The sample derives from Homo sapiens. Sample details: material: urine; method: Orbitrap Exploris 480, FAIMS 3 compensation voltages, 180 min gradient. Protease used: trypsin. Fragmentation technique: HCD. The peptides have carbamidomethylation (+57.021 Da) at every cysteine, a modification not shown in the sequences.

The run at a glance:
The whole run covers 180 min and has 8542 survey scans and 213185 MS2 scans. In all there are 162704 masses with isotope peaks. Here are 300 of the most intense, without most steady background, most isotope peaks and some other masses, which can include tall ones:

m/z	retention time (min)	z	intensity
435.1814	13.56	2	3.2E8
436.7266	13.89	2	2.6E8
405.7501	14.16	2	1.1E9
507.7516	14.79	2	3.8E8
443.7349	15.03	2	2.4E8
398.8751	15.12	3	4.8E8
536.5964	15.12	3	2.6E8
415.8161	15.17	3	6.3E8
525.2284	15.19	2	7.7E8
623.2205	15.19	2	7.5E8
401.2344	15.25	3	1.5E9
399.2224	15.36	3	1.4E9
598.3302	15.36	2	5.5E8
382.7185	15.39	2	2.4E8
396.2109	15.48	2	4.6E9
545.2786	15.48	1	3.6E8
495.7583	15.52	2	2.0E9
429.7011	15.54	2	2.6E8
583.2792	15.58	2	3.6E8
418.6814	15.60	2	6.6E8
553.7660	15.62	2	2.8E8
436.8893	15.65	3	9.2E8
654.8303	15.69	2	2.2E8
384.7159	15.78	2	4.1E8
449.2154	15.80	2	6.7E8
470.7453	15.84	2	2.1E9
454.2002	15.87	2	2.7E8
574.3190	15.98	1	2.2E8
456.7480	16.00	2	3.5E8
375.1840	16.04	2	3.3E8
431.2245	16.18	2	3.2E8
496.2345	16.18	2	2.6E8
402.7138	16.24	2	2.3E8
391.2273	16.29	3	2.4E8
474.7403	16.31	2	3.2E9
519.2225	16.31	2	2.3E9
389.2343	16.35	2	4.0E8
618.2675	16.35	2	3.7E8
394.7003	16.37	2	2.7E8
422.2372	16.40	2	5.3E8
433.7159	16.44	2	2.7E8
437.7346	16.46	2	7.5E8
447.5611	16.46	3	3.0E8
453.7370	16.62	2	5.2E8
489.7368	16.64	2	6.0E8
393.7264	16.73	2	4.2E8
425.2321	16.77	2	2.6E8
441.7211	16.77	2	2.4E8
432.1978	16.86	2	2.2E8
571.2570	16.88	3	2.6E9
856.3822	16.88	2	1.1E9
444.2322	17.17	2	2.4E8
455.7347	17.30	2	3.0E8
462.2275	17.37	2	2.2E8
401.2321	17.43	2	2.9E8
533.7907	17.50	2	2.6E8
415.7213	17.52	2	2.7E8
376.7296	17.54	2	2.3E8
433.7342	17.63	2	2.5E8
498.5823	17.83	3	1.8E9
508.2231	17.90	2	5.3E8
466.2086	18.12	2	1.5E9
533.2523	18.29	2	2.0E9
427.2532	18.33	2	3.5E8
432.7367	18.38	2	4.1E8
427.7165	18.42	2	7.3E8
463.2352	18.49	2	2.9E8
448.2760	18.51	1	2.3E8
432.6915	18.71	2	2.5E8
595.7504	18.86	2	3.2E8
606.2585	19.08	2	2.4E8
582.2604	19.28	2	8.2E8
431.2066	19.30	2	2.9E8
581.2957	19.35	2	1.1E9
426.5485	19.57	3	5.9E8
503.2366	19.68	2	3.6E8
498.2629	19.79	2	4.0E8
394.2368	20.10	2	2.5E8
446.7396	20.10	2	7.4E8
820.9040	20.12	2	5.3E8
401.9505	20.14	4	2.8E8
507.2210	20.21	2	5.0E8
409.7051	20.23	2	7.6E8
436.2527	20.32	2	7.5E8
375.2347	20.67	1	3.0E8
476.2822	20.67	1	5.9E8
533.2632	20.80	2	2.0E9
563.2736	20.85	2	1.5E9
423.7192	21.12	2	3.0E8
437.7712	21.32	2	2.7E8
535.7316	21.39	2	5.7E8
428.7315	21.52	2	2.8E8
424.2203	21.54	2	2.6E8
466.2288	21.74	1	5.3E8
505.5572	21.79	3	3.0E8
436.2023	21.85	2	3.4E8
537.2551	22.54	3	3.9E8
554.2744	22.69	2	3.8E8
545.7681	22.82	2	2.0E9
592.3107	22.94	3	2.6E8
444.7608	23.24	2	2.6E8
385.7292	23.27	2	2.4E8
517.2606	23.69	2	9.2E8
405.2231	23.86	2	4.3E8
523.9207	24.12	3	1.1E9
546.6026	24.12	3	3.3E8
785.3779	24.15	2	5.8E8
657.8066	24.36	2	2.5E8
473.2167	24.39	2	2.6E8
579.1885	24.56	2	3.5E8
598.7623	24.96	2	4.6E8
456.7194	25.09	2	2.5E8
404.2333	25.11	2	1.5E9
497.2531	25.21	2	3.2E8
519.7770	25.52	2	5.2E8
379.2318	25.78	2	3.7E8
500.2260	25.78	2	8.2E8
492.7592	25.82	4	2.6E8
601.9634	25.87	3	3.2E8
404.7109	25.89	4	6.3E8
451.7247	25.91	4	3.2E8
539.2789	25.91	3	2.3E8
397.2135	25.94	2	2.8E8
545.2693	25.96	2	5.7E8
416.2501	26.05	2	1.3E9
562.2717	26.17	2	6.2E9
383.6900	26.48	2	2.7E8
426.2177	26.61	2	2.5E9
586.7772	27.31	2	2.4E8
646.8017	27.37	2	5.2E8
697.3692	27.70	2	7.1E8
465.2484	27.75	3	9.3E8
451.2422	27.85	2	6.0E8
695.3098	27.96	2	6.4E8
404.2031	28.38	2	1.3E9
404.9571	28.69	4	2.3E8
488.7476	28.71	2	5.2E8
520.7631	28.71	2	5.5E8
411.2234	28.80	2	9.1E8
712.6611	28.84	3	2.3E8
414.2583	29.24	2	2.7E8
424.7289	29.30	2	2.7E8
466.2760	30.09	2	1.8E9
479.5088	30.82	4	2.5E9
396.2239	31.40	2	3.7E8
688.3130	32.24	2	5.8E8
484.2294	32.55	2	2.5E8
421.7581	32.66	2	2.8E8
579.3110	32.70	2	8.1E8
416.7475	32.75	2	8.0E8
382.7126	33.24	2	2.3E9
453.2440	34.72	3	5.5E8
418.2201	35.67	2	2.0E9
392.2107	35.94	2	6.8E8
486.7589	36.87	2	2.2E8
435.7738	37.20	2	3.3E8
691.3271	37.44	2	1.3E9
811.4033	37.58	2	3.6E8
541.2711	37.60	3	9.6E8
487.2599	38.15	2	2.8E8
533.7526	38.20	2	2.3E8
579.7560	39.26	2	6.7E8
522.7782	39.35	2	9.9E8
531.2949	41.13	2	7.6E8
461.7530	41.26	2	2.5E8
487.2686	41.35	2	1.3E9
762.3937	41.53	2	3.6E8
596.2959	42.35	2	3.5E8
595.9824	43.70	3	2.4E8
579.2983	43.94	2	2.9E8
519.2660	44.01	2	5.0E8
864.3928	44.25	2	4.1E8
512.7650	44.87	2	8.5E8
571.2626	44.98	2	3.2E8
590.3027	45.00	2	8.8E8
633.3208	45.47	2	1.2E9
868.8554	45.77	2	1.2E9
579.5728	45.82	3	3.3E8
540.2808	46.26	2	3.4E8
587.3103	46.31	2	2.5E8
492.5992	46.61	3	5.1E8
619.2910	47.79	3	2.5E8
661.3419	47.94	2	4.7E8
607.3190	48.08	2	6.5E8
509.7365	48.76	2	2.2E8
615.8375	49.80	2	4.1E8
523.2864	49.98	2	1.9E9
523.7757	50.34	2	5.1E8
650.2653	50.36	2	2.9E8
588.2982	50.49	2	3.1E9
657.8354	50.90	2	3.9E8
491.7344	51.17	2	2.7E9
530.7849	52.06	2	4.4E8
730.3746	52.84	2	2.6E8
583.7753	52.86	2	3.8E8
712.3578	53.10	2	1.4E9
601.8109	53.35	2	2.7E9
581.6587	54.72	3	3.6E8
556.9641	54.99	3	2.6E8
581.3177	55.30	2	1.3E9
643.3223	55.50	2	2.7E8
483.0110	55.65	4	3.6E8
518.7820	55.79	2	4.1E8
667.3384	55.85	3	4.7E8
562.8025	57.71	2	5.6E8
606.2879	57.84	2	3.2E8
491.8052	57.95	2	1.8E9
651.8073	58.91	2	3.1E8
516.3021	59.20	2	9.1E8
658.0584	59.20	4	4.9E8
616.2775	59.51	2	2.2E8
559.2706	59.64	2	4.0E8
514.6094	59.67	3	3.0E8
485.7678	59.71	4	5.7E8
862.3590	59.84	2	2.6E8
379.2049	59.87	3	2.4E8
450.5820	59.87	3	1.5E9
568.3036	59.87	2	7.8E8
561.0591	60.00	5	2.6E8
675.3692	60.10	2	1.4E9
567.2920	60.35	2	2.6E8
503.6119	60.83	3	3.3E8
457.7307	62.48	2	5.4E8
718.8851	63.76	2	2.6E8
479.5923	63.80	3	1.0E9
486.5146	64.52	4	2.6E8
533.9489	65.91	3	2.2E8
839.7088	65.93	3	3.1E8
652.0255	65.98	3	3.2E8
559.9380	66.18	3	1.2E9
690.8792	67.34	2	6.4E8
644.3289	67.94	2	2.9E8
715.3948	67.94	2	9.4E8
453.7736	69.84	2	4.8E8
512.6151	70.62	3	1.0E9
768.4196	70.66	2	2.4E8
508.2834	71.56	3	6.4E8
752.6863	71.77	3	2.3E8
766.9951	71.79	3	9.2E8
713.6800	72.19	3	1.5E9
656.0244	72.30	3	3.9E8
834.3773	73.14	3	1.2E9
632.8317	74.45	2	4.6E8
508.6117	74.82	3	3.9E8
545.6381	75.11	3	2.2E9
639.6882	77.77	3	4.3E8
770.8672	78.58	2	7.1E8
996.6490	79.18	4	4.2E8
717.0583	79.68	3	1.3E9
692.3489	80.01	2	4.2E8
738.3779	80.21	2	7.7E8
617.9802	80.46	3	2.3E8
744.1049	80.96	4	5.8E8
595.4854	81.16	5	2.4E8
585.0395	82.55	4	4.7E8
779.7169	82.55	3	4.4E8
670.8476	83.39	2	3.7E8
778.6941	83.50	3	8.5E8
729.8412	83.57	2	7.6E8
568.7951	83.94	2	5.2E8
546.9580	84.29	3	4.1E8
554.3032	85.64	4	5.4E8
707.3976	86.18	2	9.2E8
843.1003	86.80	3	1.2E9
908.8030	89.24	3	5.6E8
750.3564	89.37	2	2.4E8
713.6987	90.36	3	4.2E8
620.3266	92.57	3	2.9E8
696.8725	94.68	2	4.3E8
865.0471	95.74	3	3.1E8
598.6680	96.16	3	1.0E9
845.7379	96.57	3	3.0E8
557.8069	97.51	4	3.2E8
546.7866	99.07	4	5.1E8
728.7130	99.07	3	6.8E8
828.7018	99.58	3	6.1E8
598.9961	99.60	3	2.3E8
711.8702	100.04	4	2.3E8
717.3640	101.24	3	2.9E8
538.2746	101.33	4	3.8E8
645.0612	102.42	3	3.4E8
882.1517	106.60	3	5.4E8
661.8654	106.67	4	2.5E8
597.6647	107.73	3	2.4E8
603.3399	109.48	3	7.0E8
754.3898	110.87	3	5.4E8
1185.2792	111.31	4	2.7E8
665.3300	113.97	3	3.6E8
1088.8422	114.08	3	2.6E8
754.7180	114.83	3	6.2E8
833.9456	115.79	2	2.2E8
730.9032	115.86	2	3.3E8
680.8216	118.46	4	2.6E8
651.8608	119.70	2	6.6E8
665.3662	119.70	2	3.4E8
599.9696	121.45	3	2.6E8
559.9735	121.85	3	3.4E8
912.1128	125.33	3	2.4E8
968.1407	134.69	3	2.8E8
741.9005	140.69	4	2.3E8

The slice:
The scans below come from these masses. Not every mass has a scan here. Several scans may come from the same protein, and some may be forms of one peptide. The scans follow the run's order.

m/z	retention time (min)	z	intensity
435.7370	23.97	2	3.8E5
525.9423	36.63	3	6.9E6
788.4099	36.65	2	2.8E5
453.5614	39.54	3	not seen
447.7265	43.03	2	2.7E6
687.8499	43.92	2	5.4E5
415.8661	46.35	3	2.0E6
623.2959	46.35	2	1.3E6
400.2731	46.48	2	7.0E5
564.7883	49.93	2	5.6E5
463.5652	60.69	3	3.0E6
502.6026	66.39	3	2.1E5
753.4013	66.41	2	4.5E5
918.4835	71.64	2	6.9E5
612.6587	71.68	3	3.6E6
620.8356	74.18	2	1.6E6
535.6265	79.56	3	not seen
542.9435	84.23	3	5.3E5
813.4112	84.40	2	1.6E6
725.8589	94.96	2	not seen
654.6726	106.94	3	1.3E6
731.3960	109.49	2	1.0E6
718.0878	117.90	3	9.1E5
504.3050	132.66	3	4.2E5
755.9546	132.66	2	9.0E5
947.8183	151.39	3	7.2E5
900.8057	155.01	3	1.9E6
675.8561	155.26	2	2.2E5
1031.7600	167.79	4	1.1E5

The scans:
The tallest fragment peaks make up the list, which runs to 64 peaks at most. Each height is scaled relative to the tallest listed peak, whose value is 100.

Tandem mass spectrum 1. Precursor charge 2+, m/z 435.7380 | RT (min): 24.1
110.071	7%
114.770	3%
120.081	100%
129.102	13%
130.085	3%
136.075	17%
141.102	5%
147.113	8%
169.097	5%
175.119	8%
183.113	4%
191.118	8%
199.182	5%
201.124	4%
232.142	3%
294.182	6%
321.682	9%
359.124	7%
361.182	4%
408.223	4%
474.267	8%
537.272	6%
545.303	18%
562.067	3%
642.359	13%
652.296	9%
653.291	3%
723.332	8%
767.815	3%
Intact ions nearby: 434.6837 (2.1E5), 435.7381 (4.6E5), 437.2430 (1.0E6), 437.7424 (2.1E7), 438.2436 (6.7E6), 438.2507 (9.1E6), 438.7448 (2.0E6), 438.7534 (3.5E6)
Possible sequences:
#1 IDPALEGR: confident
Fragment annotation:
- y(1), 175.119
- a(2), 201.124
- y(2), 232.142
- y(6)^2+, 321.682
- y(3), 361.182
- y(4), 474.267
- y(5), 545.303
- y(6), 642.359

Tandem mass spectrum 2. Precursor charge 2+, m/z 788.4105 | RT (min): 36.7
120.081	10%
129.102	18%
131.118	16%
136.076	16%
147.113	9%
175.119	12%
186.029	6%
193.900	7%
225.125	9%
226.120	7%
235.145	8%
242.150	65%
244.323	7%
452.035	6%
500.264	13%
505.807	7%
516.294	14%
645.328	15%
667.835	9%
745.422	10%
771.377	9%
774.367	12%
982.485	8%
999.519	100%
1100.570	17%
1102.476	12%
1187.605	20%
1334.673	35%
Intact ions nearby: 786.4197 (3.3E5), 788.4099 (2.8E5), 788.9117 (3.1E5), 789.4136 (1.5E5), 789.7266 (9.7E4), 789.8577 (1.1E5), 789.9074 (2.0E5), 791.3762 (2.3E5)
Possible sequences:
#1 LQFSTPKEEVGANR: confident
Fragment annotation:
- F immonium, 120.081
- y(1), 175.119
- b(2)-17, 225.125
- b(2), 242.150
- y(9)^2+, 500.264
- y(5), 516.294
- y(6), 645.328
- y(12)^2+, 667.835
- y(7), 774.367
- y(9)-17, 982.485
- y(9), 999.519
- y(10), 1100.570
- y(11), 1187.605
- y(12), 1334.673

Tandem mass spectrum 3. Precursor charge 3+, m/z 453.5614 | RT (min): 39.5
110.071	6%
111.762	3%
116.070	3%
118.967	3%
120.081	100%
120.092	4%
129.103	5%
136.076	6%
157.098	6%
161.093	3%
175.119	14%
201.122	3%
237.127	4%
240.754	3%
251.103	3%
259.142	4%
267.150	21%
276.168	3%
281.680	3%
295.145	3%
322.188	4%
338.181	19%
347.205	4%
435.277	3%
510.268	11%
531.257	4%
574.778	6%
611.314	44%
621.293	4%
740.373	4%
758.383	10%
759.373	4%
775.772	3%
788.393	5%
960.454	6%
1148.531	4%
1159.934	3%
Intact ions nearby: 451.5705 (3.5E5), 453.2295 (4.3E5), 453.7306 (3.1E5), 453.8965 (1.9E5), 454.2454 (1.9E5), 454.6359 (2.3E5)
Possible sequences:
#1 IPSTGDSEHLFR: confident
Fragment annotation:
- H immonium, 110.071
- F immonium, 120.081
- y(1), 175.119
- y(2), 322.188
- y(3), 435.277
- y(9)^2+, 531.257
- y(10)^2+, 574.778
- y(6), 788.393
- y(8), 960.454
- y(10), 1148.531

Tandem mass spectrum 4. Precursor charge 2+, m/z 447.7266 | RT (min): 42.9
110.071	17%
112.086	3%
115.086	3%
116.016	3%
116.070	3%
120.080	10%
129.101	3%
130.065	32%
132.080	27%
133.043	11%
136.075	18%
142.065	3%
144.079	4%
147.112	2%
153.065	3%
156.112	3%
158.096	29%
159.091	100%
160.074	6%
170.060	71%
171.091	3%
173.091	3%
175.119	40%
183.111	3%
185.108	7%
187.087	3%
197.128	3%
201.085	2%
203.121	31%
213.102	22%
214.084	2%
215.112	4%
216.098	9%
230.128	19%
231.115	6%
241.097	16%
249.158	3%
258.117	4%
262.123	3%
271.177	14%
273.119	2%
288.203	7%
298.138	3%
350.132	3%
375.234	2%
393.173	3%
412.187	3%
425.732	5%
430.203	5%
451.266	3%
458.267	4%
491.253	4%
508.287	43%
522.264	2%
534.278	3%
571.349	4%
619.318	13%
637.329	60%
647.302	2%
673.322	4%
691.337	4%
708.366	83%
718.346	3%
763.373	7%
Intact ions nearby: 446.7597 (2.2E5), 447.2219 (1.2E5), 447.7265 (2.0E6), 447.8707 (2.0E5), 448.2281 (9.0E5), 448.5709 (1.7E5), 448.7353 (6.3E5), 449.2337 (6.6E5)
Possible sequences:
#1 WAEGYLR: confident
Fragment annotation:
- R-17 immonium, 112.086
- Y immonium, 136.075
- W immonium, 159.091
- internal AE-28, 173.091
- y(1), 175.119
- internal AE, 201.085
- a(2), 230.128
- y(2)-17, 271.177
- y(2), 288.203
- internal EGY, 350.132
- y(3), 451.266
- y(4), 508.287
- y(5)-18, 619.318
- y(5), 637.329
- y(6)-17, 691.337
- y(6), 708.366

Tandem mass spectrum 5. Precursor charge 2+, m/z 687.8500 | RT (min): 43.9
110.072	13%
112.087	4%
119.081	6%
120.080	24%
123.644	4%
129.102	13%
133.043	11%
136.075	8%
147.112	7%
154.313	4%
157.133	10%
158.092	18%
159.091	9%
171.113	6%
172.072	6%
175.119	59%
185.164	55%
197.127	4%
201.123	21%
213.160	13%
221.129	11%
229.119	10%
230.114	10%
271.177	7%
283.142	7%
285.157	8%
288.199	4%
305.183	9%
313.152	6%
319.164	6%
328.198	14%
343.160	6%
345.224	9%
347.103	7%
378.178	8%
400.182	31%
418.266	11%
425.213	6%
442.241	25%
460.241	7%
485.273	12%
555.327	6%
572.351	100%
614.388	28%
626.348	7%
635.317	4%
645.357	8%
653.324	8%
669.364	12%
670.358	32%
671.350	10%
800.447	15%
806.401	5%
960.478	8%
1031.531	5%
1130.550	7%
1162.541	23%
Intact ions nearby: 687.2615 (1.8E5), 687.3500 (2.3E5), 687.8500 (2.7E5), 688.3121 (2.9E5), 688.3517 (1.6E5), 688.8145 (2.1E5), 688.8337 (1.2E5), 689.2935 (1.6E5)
Possible sequences:
#1 LVSDCGEPVLGTK: confident
Fragment annotation:
- y(1)-18, 129.102
- C(cam) immonium, 133.043
- y(1), 147.112
- a(2), 185.164
- b(2), 213.160
- y(3), 305.183
- internal CGE, 347.103
- y(4), 418.266
- y(6), 614.388
- y(8), 800.447
- y(9), 960.478
- y(11), 1162.541

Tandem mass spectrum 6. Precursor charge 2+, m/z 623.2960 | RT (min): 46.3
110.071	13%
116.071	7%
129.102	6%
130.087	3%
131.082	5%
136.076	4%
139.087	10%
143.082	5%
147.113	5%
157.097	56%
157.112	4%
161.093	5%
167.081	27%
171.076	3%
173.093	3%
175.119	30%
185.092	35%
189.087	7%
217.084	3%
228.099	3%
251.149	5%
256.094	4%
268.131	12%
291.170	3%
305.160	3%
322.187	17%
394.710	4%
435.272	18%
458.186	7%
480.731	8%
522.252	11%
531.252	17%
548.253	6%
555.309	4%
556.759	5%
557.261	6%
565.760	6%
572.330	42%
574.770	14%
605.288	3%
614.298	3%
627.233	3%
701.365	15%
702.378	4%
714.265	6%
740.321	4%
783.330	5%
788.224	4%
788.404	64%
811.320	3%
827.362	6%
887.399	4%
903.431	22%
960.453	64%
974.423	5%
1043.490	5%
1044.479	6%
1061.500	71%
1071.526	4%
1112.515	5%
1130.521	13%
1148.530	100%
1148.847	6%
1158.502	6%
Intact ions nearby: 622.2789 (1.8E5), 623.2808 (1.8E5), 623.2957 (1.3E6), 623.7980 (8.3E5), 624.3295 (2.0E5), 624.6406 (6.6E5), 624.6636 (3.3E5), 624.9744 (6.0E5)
Against scan 3, this peptide measures about 113.08 Da lighter. The peaks in common include that scan's y(1), y(2), y(3), y(6), y(8), y(9)^2+, y(10) and y(10)^2+.
Possible sequences:
#1 PSTGDSEHLFR: confident
Fragment annotation:
- H immonium, 110.071
- a(2), 157.097
- internal ST-28, 161.093
- b(2)-18, 167.081
- internal ST-18, 171.076
- y(1), 175.119
- b(2), 185.092
- internal ST, 189.087
- internal SE, 217.084
- internal HL, 251.149
- b(3)-18, 268.131
- y(2)-17, 305.160
- y(2), 322.187
- y(3), 435.272
- b(5), 458.186
- y(8)^2+, 480.731
- y(9)-18^2+, 522.252
- y(9)^2+, 531.252
- y(4)-17, 555.309
- y(10)-18^2+, 565.760
- y(4), 572.330
- y(10)^2+, 574.770
- y(5), 701.365
- a(8), 783.330
- y(6), 788.404
- b(8), 811.320
- y(7), 903.431
- y(8), 960.453
- y(9)-18, 1043.490
- y(9)-17, 1044.479
- y(9), 1061.500
- y(10)-18, 1130.521
- y(10), 1148.530

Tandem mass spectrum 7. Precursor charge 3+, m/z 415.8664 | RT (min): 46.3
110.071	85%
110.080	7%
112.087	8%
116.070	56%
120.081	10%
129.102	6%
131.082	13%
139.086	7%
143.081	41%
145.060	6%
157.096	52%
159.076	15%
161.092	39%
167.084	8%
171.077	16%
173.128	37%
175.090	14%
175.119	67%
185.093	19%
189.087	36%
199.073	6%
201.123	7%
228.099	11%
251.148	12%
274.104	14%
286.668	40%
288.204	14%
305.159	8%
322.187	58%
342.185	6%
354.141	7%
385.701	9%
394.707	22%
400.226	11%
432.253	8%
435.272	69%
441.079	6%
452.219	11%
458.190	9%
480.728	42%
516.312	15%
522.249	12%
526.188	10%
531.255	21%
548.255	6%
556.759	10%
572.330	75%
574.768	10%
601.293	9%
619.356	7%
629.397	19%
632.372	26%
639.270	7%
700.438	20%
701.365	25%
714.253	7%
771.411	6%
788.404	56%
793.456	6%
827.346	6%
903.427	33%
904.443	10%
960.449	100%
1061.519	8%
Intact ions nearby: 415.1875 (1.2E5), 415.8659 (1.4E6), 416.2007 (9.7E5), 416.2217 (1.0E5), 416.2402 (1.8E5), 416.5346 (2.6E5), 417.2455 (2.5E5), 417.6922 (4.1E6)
Same neutral mass as scan 6, in a different charge state and at about the same time. Shared peaks include scan 6's y(4), y(5), y(6), y(7), y(8), y(8)^2+, y(9)^2+ and y(10)^2+.
Possible sequences:
#1 PSTGDSEHLFR: confident
Fragment annotation:
- H immonium, 110.071
- R-17 immonium, 112.087
- F immonium, 120.081
- internal TG-28, 131.082
- a(2), 157.096
- internal TG, 159.076
- internal ST-28, 161.092
- b(2)-18, 167.084
- internal ST-18, 171.077
- y(1), 175.119
- b(2), 185.093
- internal ST, 189.087
- internal HL, 251.148
- internal TGD, 274.104
- y(4)^2+, 286.668
- y(2)-17, 305.159
- y(2), 322.187
- y(5)-18^2+, 342.185
- internal SEH, 354.141
- y(6)-18^2+, 385.701
- y(6)^2+, 394.707
- y(3), 435.272
- y(7)^2+, 452.219
- b(5), 458.190
- y(8)^2+, 480.728
- y(9)-18^2+, 522.249
- y(9)^2+, 531.255
- y(4), 572.330
- y(10)^2+, 574.768
- y(5), 701.365
- y(6), 788.404
- y(7), 903.427
- y(8), 960.449

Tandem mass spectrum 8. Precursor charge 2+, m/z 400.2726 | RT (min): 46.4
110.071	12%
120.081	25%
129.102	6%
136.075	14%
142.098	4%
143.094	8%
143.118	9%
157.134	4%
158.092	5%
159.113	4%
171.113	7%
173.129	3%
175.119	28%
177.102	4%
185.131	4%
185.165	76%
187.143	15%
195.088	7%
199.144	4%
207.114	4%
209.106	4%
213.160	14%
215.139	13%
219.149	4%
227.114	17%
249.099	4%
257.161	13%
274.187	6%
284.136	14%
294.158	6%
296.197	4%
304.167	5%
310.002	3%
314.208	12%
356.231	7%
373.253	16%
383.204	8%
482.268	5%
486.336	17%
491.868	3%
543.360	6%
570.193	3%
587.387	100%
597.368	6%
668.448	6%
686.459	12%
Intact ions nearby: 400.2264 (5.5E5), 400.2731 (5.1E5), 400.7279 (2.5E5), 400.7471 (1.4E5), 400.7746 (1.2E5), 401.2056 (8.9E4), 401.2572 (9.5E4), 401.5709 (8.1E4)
Possible sequences:
#1 LVTLVVR: confident
Fragment annotation:
- y(1)-17, 158.092
- y(1), 175.119
- a(2), 185.165
- internal TL-28, 187.143
- internal VV, 199.144
- b(2), 213.160
- internal TL, 215.139
- y(2)-17, 257.161
- y(2), 274.187
- b(3)-18, 296.197
- b(3), 314.208
- y(3)-17, 356.231
- y(3), 373.253
- y(4), 486.336
- y(5), 587.387
- y(6)-18, 668.448
- y(6), 686.459

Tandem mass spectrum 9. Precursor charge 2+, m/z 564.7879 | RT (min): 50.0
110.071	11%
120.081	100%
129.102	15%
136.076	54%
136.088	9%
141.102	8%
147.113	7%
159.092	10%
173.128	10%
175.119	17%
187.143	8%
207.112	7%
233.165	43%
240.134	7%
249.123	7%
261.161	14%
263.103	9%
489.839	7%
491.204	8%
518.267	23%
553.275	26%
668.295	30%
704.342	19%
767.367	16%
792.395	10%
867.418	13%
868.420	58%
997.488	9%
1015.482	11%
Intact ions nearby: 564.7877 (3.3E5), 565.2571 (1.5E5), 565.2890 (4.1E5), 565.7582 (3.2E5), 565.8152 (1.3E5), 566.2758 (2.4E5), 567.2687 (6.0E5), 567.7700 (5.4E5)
Possible sequences:
#1 LFTVDQSYR: confident
Fragment annotation:
- F immonium, 120.081
- Y immonium, 136.076
- y(1), 175.119
- a(2), 233.165
- internal FT, 249.123
- b(2), 261.161
- y(4), 553.275
- y(5), 668.295
- y(6), 767.367
- y(7), 868.420
- y(8)-18, 997.488
- y(8), 1015.482

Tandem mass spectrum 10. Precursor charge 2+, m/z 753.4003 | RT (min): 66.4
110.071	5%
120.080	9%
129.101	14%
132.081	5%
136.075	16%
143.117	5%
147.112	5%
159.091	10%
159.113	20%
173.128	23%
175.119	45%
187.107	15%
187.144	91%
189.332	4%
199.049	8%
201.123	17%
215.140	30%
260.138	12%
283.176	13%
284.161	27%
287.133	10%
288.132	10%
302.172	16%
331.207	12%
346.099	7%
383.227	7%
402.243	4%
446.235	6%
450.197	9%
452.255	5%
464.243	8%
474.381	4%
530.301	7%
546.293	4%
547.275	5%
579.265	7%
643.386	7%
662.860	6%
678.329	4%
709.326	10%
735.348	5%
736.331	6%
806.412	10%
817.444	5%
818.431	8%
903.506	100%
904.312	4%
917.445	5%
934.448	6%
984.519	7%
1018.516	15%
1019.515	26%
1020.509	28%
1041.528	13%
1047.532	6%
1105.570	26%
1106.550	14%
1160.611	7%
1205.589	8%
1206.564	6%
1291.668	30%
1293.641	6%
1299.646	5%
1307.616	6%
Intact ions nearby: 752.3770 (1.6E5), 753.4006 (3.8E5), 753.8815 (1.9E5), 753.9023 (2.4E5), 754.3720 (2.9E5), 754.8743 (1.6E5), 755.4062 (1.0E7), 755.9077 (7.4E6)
Possible sequences:
#1 TISVSDPYIQVQR: confident
Fragment annotation:
- Y immonium, 136.075
- internal SV-28, 159.113
- internal IS-28, 173.128
- y(1), 175.119
- internal SV, 187.107
- a(2), 187.144
- internal IS, 201.123
- b(2), 215.140
- b(3)-18, 284.161
- b(3), 302.172
- b(4)-18, 383.227
- y(3), 402.243
- y(7)^2+, 452.255
- y(4), 530.301
- y(5), 643.386
- y(7), 903.506
- y(8), 1018.516
- y(9), 1105.570
- y(11), 1291.668

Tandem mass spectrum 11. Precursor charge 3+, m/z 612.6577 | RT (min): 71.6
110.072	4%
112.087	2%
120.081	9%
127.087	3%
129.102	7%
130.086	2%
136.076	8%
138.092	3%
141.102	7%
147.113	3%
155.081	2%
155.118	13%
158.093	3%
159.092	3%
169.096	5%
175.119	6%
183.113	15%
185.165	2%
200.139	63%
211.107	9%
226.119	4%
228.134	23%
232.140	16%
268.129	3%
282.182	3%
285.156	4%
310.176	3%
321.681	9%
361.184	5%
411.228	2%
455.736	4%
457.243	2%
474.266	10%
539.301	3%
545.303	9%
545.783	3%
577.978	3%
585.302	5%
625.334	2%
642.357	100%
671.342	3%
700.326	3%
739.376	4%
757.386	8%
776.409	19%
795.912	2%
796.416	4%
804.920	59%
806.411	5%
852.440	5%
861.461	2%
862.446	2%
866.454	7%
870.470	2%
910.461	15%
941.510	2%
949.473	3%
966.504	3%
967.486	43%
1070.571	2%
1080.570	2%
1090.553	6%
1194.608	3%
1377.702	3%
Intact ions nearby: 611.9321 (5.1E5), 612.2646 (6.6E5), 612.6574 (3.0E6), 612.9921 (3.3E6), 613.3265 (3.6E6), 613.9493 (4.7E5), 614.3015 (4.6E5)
Against scan 1, the neutral mass is about 965.49 Da heavier. Shared peaks include that scan's y(1), y(2), y(3), y(4), y(5), y(6) and y(6)^2+.
Possible sequences:
#1 NLGPLDREAIDPALEGR: confident
Fragment annotation:
- R-17 immonium, 112.087
- internal GP-28, 127.087
- internal PA-28, 141.102
- internal GP, 155.081
- y(1)-17, 158.093
- internal PA, 169.096
- y(1), 175.119
- a(2), 200.139
- b(2)-17, 211.107
- b(2), 228.134
- y(2), 232.140
- b(3)-17, 268.129
- internal PAL, 282.182
- b(3), 285.156
- y(6)^2+, 321.681
- y(3), 361.184
- y(4)-17, 457.243
- y(4), 474.266
- y(5), 545.303
- y(6)-17, 625.334
- y(6), 642.357
- y(12)^2+, 671.342
- y(7)-18, 739.376
- y(7), 757.386
- y(14)^2+, 776.409
- y(15)-18^2+, 795.912
- y(15)-17^2+, 796.416
- y(15)^2+, 804.920
- y(16)^2+, 861.461
- y(8), 870.470
- y(9), 941.510
- b(9)-17, 949.473
- b(9), 966.504
- b(11), 1194.608

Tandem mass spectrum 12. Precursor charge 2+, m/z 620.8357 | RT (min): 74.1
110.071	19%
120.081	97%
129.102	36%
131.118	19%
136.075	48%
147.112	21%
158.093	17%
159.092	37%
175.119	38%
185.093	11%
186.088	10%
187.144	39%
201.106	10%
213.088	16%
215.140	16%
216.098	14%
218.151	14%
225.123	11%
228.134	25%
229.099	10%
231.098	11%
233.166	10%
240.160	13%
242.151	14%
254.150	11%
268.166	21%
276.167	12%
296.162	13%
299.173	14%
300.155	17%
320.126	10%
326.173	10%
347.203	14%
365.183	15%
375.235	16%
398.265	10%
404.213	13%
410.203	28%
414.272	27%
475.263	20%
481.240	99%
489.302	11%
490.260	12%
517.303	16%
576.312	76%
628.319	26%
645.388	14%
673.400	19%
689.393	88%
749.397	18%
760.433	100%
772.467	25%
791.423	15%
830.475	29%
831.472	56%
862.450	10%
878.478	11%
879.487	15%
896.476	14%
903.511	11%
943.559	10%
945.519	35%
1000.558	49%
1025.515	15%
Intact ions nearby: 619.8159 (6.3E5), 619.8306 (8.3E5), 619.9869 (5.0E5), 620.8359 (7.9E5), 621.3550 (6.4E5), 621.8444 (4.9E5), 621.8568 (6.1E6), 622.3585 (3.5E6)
Possible sequences:
#1 [Gln->pyro-Glu]-QAINAALTQATR: confident
Fragment annotation:
- y(1)-17, 158.093
- y(1), 175.119
- internal NA, 186.088
- internal LT-28, 187.144
- internal LT, 215.140
- internal IN, 228.134
- a(3), 268.166
- y(2), 276.167
- b(3), 296.162
- internal AIN, 299.173
- y(3), 347.203
- b(4), 410.203
- y(4), 475.263
- b(5), 481.240
- y(5), 576.312
- y(6), 689.393
- y(7), 760.433
- y(8), 831.472
- y(9), 945.519

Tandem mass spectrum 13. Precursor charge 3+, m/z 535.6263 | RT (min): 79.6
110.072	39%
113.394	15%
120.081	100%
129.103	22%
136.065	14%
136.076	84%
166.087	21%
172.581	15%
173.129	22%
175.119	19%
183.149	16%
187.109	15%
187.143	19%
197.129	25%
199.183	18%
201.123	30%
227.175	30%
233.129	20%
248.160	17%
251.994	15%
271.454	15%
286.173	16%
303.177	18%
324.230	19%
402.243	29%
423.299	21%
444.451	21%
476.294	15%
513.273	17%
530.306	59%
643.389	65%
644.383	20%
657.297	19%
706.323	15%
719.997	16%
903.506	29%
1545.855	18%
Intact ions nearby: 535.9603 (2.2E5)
Against scan 10, the neutral mass is about 99.07 Da heavier. The peaks in common include scan 10's y(1), y(3), y(4), y(5) and y(7).
Possible sequences:
#1 VTISVSDPYIQVQR: confident
Fragment annotation:
- Y immonium, 136.076
- a(2), 173.129
- y(1), 175.119
- b(2), 201.123
- y(2), 303.177
- y(3), 402.243
- y(4)-17, 513.273
- y(4), 530.306
- y(5), 643.389
- y(7), 903.506

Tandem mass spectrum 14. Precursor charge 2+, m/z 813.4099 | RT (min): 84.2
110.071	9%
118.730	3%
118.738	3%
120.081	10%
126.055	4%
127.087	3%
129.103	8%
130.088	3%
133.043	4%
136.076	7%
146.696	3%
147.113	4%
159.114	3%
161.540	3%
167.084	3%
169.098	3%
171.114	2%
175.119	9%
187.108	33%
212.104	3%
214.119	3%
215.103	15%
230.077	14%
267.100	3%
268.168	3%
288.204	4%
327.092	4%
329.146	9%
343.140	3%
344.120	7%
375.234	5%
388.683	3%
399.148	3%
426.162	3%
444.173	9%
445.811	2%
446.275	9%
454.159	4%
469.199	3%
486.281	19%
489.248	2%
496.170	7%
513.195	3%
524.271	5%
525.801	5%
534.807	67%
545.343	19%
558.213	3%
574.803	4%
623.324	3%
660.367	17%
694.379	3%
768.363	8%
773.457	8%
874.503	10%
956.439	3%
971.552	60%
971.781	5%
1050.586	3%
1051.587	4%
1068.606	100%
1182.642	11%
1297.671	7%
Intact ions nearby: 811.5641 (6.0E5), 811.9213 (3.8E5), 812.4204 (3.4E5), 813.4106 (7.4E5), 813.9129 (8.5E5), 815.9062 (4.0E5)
Possible sequences:
#1 DVNDNPPTLDVASLR: confident
Fragment annotation:
- internal VA, 171.114
- y(1), 175.119
- a(2), 187.108
- internal NP, 212.104
- internal VN, 214.119
- b(2), 215.103
- internal ND, 230.077
- y(2), 288.204
- b(3), 329.146
- internal NDN, 344.120
- y(3), 375.234
- b(4)-18, 426.162
- b(4), 444.173
- y(4), 446.275
- y(9)^2+, 486.281
- internal PPTLD, 524.271
- y(10)-18^2+, 525.801
- y(10)^2+, 534.807
- y(5), 545.343
- b(5), 558.213
- y(6), 660.367
- y(7), 773.457
- y(8), 874.503
- y(9), 971.552
- y(10)-18, 1050.586
- y(10)-17, 1051.587
- y(10), 1068.606
- y(11), 1182.642
- y(12), 1297.671

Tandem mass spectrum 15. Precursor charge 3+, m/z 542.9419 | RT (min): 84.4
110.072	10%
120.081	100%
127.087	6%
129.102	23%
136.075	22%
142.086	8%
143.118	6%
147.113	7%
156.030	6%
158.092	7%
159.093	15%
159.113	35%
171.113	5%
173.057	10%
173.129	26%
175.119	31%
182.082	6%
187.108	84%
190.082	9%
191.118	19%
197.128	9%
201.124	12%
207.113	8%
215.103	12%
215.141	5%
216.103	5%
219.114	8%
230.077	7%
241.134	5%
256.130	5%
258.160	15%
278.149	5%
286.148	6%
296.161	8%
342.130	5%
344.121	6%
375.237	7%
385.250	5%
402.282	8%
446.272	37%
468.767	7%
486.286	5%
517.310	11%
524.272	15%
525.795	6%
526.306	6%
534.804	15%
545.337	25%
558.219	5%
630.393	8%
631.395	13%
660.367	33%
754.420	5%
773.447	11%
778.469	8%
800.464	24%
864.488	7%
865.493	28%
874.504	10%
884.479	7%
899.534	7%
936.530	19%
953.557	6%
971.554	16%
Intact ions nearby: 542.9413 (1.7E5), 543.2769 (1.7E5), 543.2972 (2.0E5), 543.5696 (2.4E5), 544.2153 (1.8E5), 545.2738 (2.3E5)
Possible sequences:
#1 DVNDNPPTLDVASLR as its M+1 isotope: confident
Fragment annotation:
- y(1)-17, 158.092
- y(1), 175.119
- a(2), 187.108
- b(2), 215.103
- internal PPT-18, 278.149
- internal PPT, 296.161
- internal NDN, 344.121
- y(3), 375.237
- y(4), 446.272
- y(9)^2+, 486.286
- internal PPTLD, 524.272
- y(10)-18^2+, 525.795
- y(10)^2+, 534.804
- y(5), 545.337
- b(5), 558.219
- y(6), 660.367
- y(7), 773.447
- y(8), 874.504
- y(9)-18, 953.557
- y(9), 971.554

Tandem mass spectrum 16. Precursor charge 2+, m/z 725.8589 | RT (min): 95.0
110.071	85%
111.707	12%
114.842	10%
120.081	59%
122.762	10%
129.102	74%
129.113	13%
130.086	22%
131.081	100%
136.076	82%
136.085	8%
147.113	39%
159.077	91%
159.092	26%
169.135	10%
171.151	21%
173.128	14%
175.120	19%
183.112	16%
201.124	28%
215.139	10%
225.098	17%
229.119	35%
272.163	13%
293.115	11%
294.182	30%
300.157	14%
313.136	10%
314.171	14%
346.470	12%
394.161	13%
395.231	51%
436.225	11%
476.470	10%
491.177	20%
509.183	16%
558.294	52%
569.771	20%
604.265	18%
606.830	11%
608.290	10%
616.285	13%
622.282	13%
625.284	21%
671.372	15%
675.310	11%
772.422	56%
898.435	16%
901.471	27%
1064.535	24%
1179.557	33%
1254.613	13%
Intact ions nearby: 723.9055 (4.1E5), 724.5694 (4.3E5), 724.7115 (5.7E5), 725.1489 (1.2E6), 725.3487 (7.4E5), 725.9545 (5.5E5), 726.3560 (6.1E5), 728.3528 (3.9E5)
Possible sequences:
#1 SALDYETLYTFK: confident
Fragment annotation:
- F immonium, 120.081
- y(1)-18, 129.102
- y(1)-17, 130.086
- a(2), 131.081
- Y immonium, 136.076
- y(1), 147.113
- b(2), 159.077
- internal LD-28, 201.124
- internal TL, 215.139
- internal LD, 229.119
- b(3), 272.163
- internal YE, 293.115
- y(2), 294.182
- internal ALD, 300.157
- internal YET, 394.161
- y(3), 395.231
- y(4), 558.294
- y(5), 671.372
- y(6), 772.422
- y(7), 901.471
- y(8), 1064.535
- y(9), 1179.557

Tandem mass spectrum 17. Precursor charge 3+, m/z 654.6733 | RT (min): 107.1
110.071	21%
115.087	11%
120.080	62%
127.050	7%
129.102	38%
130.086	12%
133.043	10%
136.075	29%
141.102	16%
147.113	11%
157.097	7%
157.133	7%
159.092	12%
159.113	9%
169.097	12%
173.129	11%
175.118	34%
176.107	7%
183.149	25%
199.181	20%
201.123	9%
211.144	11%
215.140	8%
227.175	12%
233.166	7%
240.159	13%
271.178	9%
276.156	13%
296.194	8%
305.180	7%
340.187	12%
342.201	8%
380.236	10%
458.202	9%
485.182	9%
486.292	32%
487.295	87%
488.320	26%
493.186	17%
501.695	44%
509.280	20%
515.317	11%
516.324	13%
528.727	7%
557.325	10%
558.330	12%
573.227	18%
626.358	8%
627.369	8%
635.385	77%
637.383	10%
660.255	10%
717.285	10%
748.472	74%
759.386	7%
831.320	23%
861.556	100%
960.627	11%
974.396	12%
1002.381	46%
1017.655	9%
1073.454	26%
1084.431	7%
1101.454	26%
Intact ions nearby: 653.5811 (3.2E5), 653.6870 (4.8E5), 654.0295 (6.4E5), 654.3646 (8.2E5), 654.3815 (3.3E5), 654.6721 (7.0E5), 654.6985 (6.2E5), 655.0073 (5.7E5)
Possible sequences:
#1 ARDDDSGNNGVILFSILR: confident
Fragment annotation:
- F immonium, 120.080
- internal GV-28, 129.102
- internal GV, 157.097
- internal SI-28, 173.129
- y(1), 175.118
- internal IL-28, 199.181
- internal SI, 201.123
- internal IL, 227.175
- y(2)-17, 271.178
- b(4), 458.202
- y(4), 488.320
- b(10)-17^2+, 493.186
- b(10)^2+, 501.695
- b(5), 573.227
- y(5), 635.385
- b(6), 660.255
- b(7), 717.285
- y(6), 748.472
- b(8), 831.320
- y(7), 861.556
- y(8), 960.627
- a(10), 974.396
- b(10), 1002.381
- y(9), 1017.655
- a(11), 1073.454
- b(11)-17, 1084.431
- b(11), 1101.454

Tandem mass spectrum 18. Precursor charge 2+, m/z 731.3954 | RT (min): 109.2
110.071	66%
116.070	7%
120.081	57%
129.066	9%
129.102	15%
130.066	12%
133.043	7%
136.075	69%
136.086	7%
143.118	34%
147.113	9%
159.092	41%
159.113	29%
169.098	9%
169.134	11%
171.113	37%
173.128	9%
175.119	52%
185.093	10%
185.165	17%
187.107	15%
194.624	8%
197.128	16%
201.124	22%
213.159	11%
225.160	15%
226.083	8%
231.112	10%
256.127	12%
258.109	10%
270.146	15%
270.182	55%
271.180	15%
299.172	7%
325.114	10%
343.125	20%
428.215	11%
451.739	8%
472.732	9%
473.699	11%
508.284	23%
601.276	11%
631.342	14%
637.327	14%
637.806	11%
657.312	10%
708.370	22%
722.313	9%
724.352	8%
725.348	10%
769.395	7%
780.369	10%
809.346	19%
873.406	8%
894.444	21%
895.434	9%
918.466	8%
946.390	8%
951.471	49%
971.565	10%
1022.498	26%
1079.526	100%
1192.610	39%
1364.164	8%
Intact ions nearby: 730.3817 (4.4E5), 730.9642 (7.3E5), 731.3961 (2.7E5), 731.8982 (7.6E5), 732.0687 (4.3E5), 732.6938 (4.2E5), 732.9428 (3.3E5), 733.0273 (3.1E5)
Against scan 4, the neutral mass is about 567.34 Da heavier. Recurring here: scan 4's y(1), y(4), y(5) and y(6).
Possible sequences:
#1 GLVLGAGWAEGYLR: confident
Fragment annotation:
- internal GA, 129.066
- Y immonium, 136.075
- a(2), 143.118
- W immonium, 159.092
- b(2), 171.113
- y(1), 175.119
- internal LV-28, 185.165
- internal LV, 213.159
- internal AEG, 258.109
- b(3), 270.182
- y(2)-17, 271.180
- internal LGAG, 299.172
- y(4), 508.284
- y(5), 637.327
- y(6), 708.370
- y(7), 894.444
- y(8), 951.471
- y(9), 1022.498
- y(10), 1079.526
- y(11), 1192.610

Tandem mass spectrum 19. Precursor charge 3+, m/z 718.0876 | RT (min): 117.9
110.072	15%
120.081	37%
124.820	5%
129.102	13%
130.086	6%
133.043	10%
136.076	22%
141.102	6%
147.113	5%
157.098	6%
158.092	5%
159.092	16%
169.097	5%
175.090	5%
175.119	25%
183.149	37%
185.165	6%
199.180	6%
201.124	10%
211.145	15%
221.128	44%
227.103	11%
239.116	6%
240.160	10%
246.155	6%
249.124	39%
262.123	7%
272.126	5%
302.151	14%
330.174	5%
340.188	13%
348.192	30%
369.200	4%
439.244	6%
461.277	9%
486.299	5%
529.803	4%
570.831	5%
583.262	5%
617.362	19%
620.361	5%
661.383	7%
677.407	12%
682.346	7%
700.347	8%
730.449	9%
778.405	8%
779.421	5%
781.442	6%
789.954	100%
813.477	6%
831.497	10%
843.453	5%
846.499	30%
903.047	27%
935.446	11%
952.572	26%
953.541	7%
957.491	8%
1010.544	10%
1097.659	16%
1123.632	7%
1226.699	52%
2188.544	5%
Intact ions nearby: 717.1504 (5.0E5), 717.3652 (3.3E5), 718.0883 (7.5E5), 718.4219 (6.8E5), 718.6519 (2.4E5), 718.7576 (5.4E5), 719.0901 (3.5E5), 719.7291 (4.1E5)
Possible sequences:
#1 TFVIIPELVLPNREVASVR: probable
Fragment annotation:
- F immonium, 120.081
- y(1)-17, 158.092
- y(1), 175.119
- internal IP-28, 183.149
- internal IP, 211.145
- a(2), 221.128
- internal PE, 227.103
- b(2), 249.124
- internal IPE, 340.188
- b(3), 348.192
- b(4), 461.277
- y(10)^2+, 570.831
- y(11)^2+, 620.361
- y(14)-17^2+, 781.442
- y(14)^2+, 789.954
- y(15)^2+, 846.499
- y(16)^2+, 903.047
- y(17)^2+, 952.572
- y(9)-17, 1010.544
- y(10)-17, 1123.632

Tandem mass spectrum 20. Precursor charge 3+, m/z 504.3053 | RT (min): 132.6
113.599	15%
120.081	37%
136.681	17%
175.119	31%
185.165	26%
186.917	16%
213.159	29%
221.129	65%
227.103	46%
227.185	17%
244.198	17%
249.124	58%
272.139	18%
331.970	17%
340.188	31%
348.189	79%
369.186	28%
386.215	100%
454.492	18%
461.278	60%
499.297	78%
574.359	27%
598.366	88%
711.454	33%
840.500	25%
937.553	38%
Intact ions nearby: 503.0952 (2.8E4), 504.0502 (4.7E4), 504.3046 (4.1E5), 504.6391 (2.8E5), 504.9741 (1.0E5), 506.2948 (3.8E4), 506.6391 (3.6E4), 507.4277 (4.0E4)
Compared with scan 19, this peptide measures about 641.35 Da lighter. Recurring here: scan 19's b(2), b(3), b(4) and y(1).
Possible sequences:
#1 TFVIIPELVLPNR: confident
Fragment annotation:
- F immonium, 120.081
- y(1), 175.119
- internal VI-28, 185.165
- internal VI, 213.159
- a(2), 221.129
- internal PE, 227.103
- b(2), 249.124
- y(2)-17, 272.139
- internal IPE, 340.188
- b(3), 348.189
- y(3)-17, 369.186
- y(3), 386.215
- b(4), 461.278
- y(4), 499.297
- b(5), 574.359
- y(5), 598.366
- y(6), 711.454
- y(7), 840.500
- y(8), 937.553

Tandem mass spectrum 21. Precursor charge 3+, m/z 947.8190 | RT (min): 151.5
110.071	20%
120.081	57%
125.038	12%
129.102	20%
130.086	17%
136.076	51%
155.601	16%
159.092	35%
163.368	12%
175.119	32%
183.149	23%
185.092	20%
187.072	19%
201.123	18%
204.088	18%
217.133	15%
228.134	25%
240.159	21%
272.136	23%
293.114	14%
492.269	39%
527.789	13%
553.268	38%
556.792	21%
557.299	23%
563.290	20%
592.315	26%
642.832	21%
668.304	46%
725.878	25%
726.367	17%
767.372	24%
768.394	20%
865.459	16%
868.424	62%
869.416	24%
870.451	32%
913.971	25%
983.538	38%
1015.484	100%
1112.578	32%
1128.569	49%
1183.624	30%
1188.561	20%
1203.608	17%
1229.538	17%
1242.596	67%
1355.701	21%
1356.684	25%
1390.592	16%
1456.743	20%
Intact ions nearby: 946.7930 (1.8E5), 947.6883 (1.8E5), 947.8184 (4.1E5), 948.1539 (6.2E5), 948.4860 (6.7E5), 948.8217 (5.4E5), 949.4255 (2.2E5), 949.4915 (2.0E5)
Against scan 9, the neutral mass is about 1712.87 Da heavier. The peaks in common include that scan's y(1), y(4), y(5), y(6), y(7) and y(8).
Possible sequences:
#1 DRPSLGPFLEATTTLNLFTVDQSYR: confident
Fragment annotation:
- F immonium, 120.081
- Y immonium, 136.076
- y(1), 175.119
- internal PS, 185.092
- internal SL, 201.123
- internal LN, 228.134
- b(2), 272.136
- b(9)^2+, 492.269
- y(4), 553.268
- b(10)^2+, 556.792
- b(10)^2+ isotope, 557.299
- b(11)^2+, 592.315
- b(12)^2+, 642.832
- y(5), 668.304
- y(6), 767.372
- y(7), 868.424
- b(8), 870.451
- b(9), 983.538
- y(8), 1015.484
- b(10), 1112.578
- y(9), 1128.569
- b(11), 1183.624
- y(10), 1242.596
- y(11), 1355.701
- y(12), 1456.743

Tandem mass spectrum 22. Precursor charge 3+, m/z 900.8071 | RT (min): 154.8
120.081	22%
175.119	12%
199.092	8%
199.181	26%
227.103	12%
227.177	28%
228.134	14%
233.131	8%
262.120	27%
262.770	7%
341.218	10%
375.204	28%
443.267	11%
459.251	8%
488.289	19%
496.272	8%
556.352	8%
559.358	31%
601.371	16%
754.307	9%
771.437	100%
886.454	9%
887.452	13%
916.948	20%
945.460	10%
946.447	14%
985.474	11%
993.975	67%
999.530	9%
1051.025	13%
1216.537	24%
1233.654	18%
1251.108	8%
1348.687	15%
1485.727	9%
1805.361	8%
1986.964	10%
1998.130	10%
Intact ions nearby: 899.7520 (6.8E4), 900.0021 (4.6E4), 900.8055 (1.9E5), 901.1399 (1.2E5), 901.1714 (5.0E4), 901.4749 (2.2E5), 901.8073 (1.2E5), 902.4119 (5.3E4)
Possible sequences:
#1 LLFNLLPGPYSHN[Deamidated]FSLDPDTGLLR: confident
Fragment annotation:
- F immonium, 120.081
- y(1), 175.119
- a(2), 199.181
- b(2), 227.177
- internal NL, 228.134
- internal FN, 262.120
- internal NLL, 341.218
- internal LFN, 375.204
- b(4), 488.289
- y(5), 559.358
- b(5), 601.371
- y(7), 771.437
- y(16)^2+, 916.948
- y(17)^2+, 945.460
- y(18)-17^2+, 985.474
- y(18)^2+, 993.975
- y(11), 1233.654
- y(12), 1348.687
- y(13), 1485.727
- y(18), 1986.964

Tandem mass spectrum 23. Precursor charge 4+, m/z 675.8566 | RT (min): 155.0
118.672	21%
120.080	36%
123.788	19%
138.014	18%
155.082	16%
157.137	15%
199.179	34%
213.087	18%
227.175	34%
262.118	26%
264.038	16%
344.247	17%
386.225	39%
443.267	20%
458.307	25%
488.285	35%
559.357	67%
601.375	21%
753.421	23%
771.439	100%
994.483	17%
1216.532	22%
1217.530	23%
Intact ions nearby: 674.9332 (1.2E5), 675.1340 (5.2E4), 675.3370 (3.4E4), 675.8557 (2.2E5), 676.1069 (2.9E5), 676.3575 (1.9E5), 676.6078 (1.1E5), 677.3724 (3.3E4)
The same neutral mass as scan 22, in a different charge state and at about the same time. Recurring here: that scan's b(2), b(4), b(5), y(5) and y(7).
Possible sequences:
#1 LLFNLLPGPYSHN[Deamidated]FSLDPDTGLLR: probable
Fragment annotation:
- F immonium, 120.080
- internal PG, 155.082
- a(2), 199.179
- internal DP, 213.087
- b(2), 227.175
- internal FN, 262.118
- y(7)^2+, 386.225
- y(4), 458.307
- b(4), 488.285
- y(5), 559.357
- b(5), 601.375
- y(7)-18, 753.421
- y(7), 771.439

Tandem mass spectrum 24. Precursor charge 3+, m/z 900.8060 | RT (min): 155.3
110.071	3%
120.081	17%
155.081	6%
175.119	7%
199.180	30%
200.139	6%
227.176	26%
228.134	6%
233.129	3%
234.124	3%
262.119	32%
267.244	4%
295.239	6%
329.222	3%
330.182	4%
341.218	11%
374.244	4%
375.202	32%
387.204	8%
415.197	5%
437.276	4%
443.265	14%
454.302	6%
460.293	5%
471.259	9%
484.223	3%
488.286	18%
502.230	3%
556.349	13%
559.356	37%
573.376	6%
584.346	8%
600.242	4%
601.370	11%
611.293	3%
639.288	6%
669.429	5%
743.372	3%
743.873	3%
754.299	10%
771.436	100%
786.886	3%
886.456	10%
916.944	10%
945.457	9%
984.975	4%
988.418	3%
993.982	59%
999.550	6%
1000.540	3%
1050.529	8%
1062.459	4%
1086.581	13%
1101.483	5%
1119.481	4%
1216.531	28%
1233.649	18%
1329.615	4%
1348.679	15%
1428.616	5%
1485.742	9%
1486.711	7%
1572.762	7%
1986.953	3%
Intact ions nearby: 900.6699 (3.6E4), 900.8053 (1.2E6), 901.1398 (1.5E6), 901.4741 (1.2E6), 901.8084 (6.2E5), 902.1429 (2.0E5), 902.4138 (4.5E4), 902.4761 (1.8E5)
Same neutral mass as scan 23, in a different charge state and at about the same time. Shared peaks include that scan's b(2), b(4), b(5), y(5) and y(7).
Possible sequences:
#1 LLFNLLPGPYSHN[Deamidated]FSLDPDTGLLR: confident
Fragment annotation:
- H immonium, 110.071
- F immonium, 120.081
- internal PG, 155.081
- y(1), 175.119
- a(2), 199.180
- internal NL-28, 200.139
- b(2), 227.176
- internal NL, 228.134
- internal FN-28, 234.124
- internal FN, 262.119
- internal NLL, 341.218
- b(3), 374.244
- internal LFN, 375.202
- internal PGPY, 415.197
- a(4), 460.293
- b(4)-17, 471.259
- b(4), 488.286
- internal PGPYS, 502.230
- y(5), 559.356
- a(5), 573.376
- b(5)-17, 584.346
- internal PYSHN[Deamidated], 600.242
- b(5), 601.370
- internal PGPYSH, 639.288
- y(13)^2+, 743.372
- y(13)^2+ isotope, 743.873
- y(7), 771.436
- y(14)^2+, 786.886
- y(8), 886.456
- y(16)^2+, 916.944
- y(17)^2+, 945.457
- y(18)-18^2+, 984.975
- y(18)^2+, 993.982
- y(9), 999.550
- y(19)^2+, 1050.529
- y(10), 1086.581
- y(11), 1233.649
- y(12), 1348.679
- y(13), 1485.742
- y(14), 1572.762
- y(18), 1986.953

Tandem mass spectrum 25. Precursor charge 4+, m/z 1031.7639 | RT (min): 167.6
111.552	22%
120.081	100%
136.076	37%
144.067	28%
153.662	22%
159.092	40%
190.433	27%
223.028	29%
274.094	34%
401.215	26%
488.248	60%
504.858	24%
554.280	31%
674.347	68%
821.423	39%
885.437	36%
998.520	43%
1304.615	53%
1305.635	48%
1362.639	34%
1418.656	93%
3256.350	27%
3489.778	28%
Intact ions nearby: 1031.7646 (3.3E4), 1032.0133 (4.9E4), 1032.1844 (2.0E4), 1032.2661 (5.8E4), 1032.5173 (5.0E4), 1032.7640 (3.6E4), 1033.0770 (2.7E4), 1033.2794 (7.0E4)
Possible sequences:
#1 IPIDDLTMVVYDPDKGSNGTFLLSLGGPDAEAFSVSPER as its M+1 isotope: possible
Fragment annotation:
- F immonium, 120.081
- Y immonium, 136.076
- y(3), 401.215
- y(4), 488.248
- b(5), 554.280
- y(6), 674.347
- y(7), 821.423
- b(9), 998.520
- y(12), 1304.615
- y(14), 1418.656

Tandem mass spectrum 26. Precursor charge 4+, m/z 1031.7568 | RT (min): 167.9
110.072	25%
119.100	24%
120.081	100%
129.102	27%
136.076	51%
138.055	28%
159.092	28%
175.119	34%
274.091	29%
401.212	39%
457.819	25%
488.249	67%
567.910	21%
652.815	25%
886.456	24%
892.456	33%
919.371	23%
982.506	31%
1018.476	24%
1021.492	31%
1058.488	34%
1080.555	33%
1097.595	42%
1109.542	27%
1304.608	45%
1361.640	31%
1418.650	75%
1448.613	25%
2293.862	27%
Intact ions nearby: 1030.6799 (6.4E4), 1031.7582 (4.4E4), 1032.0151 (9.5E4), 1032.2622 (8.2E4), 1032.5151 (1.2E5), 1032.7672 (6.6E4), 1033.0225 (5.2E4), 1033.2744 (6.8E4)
Possible sequences:
#1 IPIDDLTMVVYDPDKGSN[Deamidated]GTFLLSLGGPDAEAFSVSPER: possible
Fragment annotation:
- F immonium, 120.081
- Y immonium, 136.076
- y(1), 175.119
- y(3), 401.212
- y(4), 488.249
- y(12)^2+, 652.815
- y(8), 892.456
- y(9), 1021.492
- b(20)-17^2+, 1058.488
- b(10), 1097.595
- y(12), 1304.608
- y(13), 1361.640
- y(14), 1418.650

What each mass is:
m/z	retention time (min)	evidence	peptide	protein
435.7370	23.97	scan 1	IDPALEGR	CDHR2
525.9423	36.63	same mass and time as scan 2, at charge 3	LQFSTPKEEVGANR	CDHR2
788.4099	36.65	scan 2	LQFSTPKEEVGANR	CDHR2
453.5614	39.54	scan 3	IPSTGDSEHLFR	CDHR2
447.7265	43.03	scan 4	WAEGYLR	CDHR2
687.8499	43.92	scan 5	LVSDCGEPVLGTK	CDHR2
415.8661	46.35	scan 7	PSTGDSEHLFR	CDHR2
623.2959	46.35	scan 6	PSTGDSEHLFR	CDHR2
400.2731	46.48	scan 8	LVTLVVR	CDHR2
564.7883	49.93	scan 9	LFTVDQSYR	CDHR2
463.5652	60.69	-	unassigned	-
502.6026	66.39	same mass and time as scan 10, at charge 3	TISVSDPYIQVQR	CDHR2
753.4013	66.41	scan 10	TISVSDPYIQVQR	CDHR2
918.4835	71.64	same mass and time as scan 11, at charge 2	NLGPLDREAIDPALEGR	CDHR2
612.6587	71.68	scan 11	NLGPLDREAIDPALEGR	CDHR2
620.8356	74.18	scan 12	[Gln->pyro-Glu]-QAINAALTQATR	CDHR2
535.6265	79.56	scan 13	VTISVSDPYIQVQR	CDHR2
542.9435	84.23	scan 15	DVNDNPPTLDVASLR as its M+1 isotope	CDHR2
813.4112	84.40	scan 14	DVNDNPPTLDVASLR	CDHR2
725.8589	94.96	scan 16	SALDYETLYTFK	CDHR2
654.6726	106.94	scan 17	ARDDDSGNNGVILFSILR	CDHR2
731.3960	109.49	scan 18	GLVLGAGWAEGYLR	CDHR2
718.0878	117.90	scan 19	TFVIIPELVLPNREVASVR	CDHR2
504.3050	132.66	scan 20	TFVIIPELVLPNR	CDHR2
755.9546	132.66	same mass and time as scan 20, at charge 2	TFVIIPELVLPNR	CDHR2
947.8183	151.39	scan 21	DRPSLGPFLEATTTLNLFTVDQSYR	CDHR2
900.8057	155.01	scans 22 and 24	LLFNLLPGPYSHN[Deamidated]FSLDPDTGLLR	CDHR2
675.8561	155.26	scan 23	LLFNLLPGPYSHN[Deamidated]FSLDPDTGLLR	CDHR2
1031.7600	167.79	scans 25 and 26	IPIDDLTMVVYDPDKGSN[Deamidated]GTFLLSLGGPDAEAFSVSPER (uncertain)	CDHR2, if the peptide is right

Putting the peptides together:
- Scans 1, 2, 3, 4, 5, 6, 7, 8, 9, 10, 11, 12, 13, 14, 15, 16, 17, 18, 19, 20, 21, 22, 23 and 24: 20 peptides of Cadherin-related family member 2 (CDHR2, Q9BYE9). These scans cover residues 83-108, 167-178, 620-660, 666-678, 746-759, 800-814, 889-895, 934-970, 1024-1048 and 1051-1076 of its 1310 residues. Scans 25 and 26 may belong here too.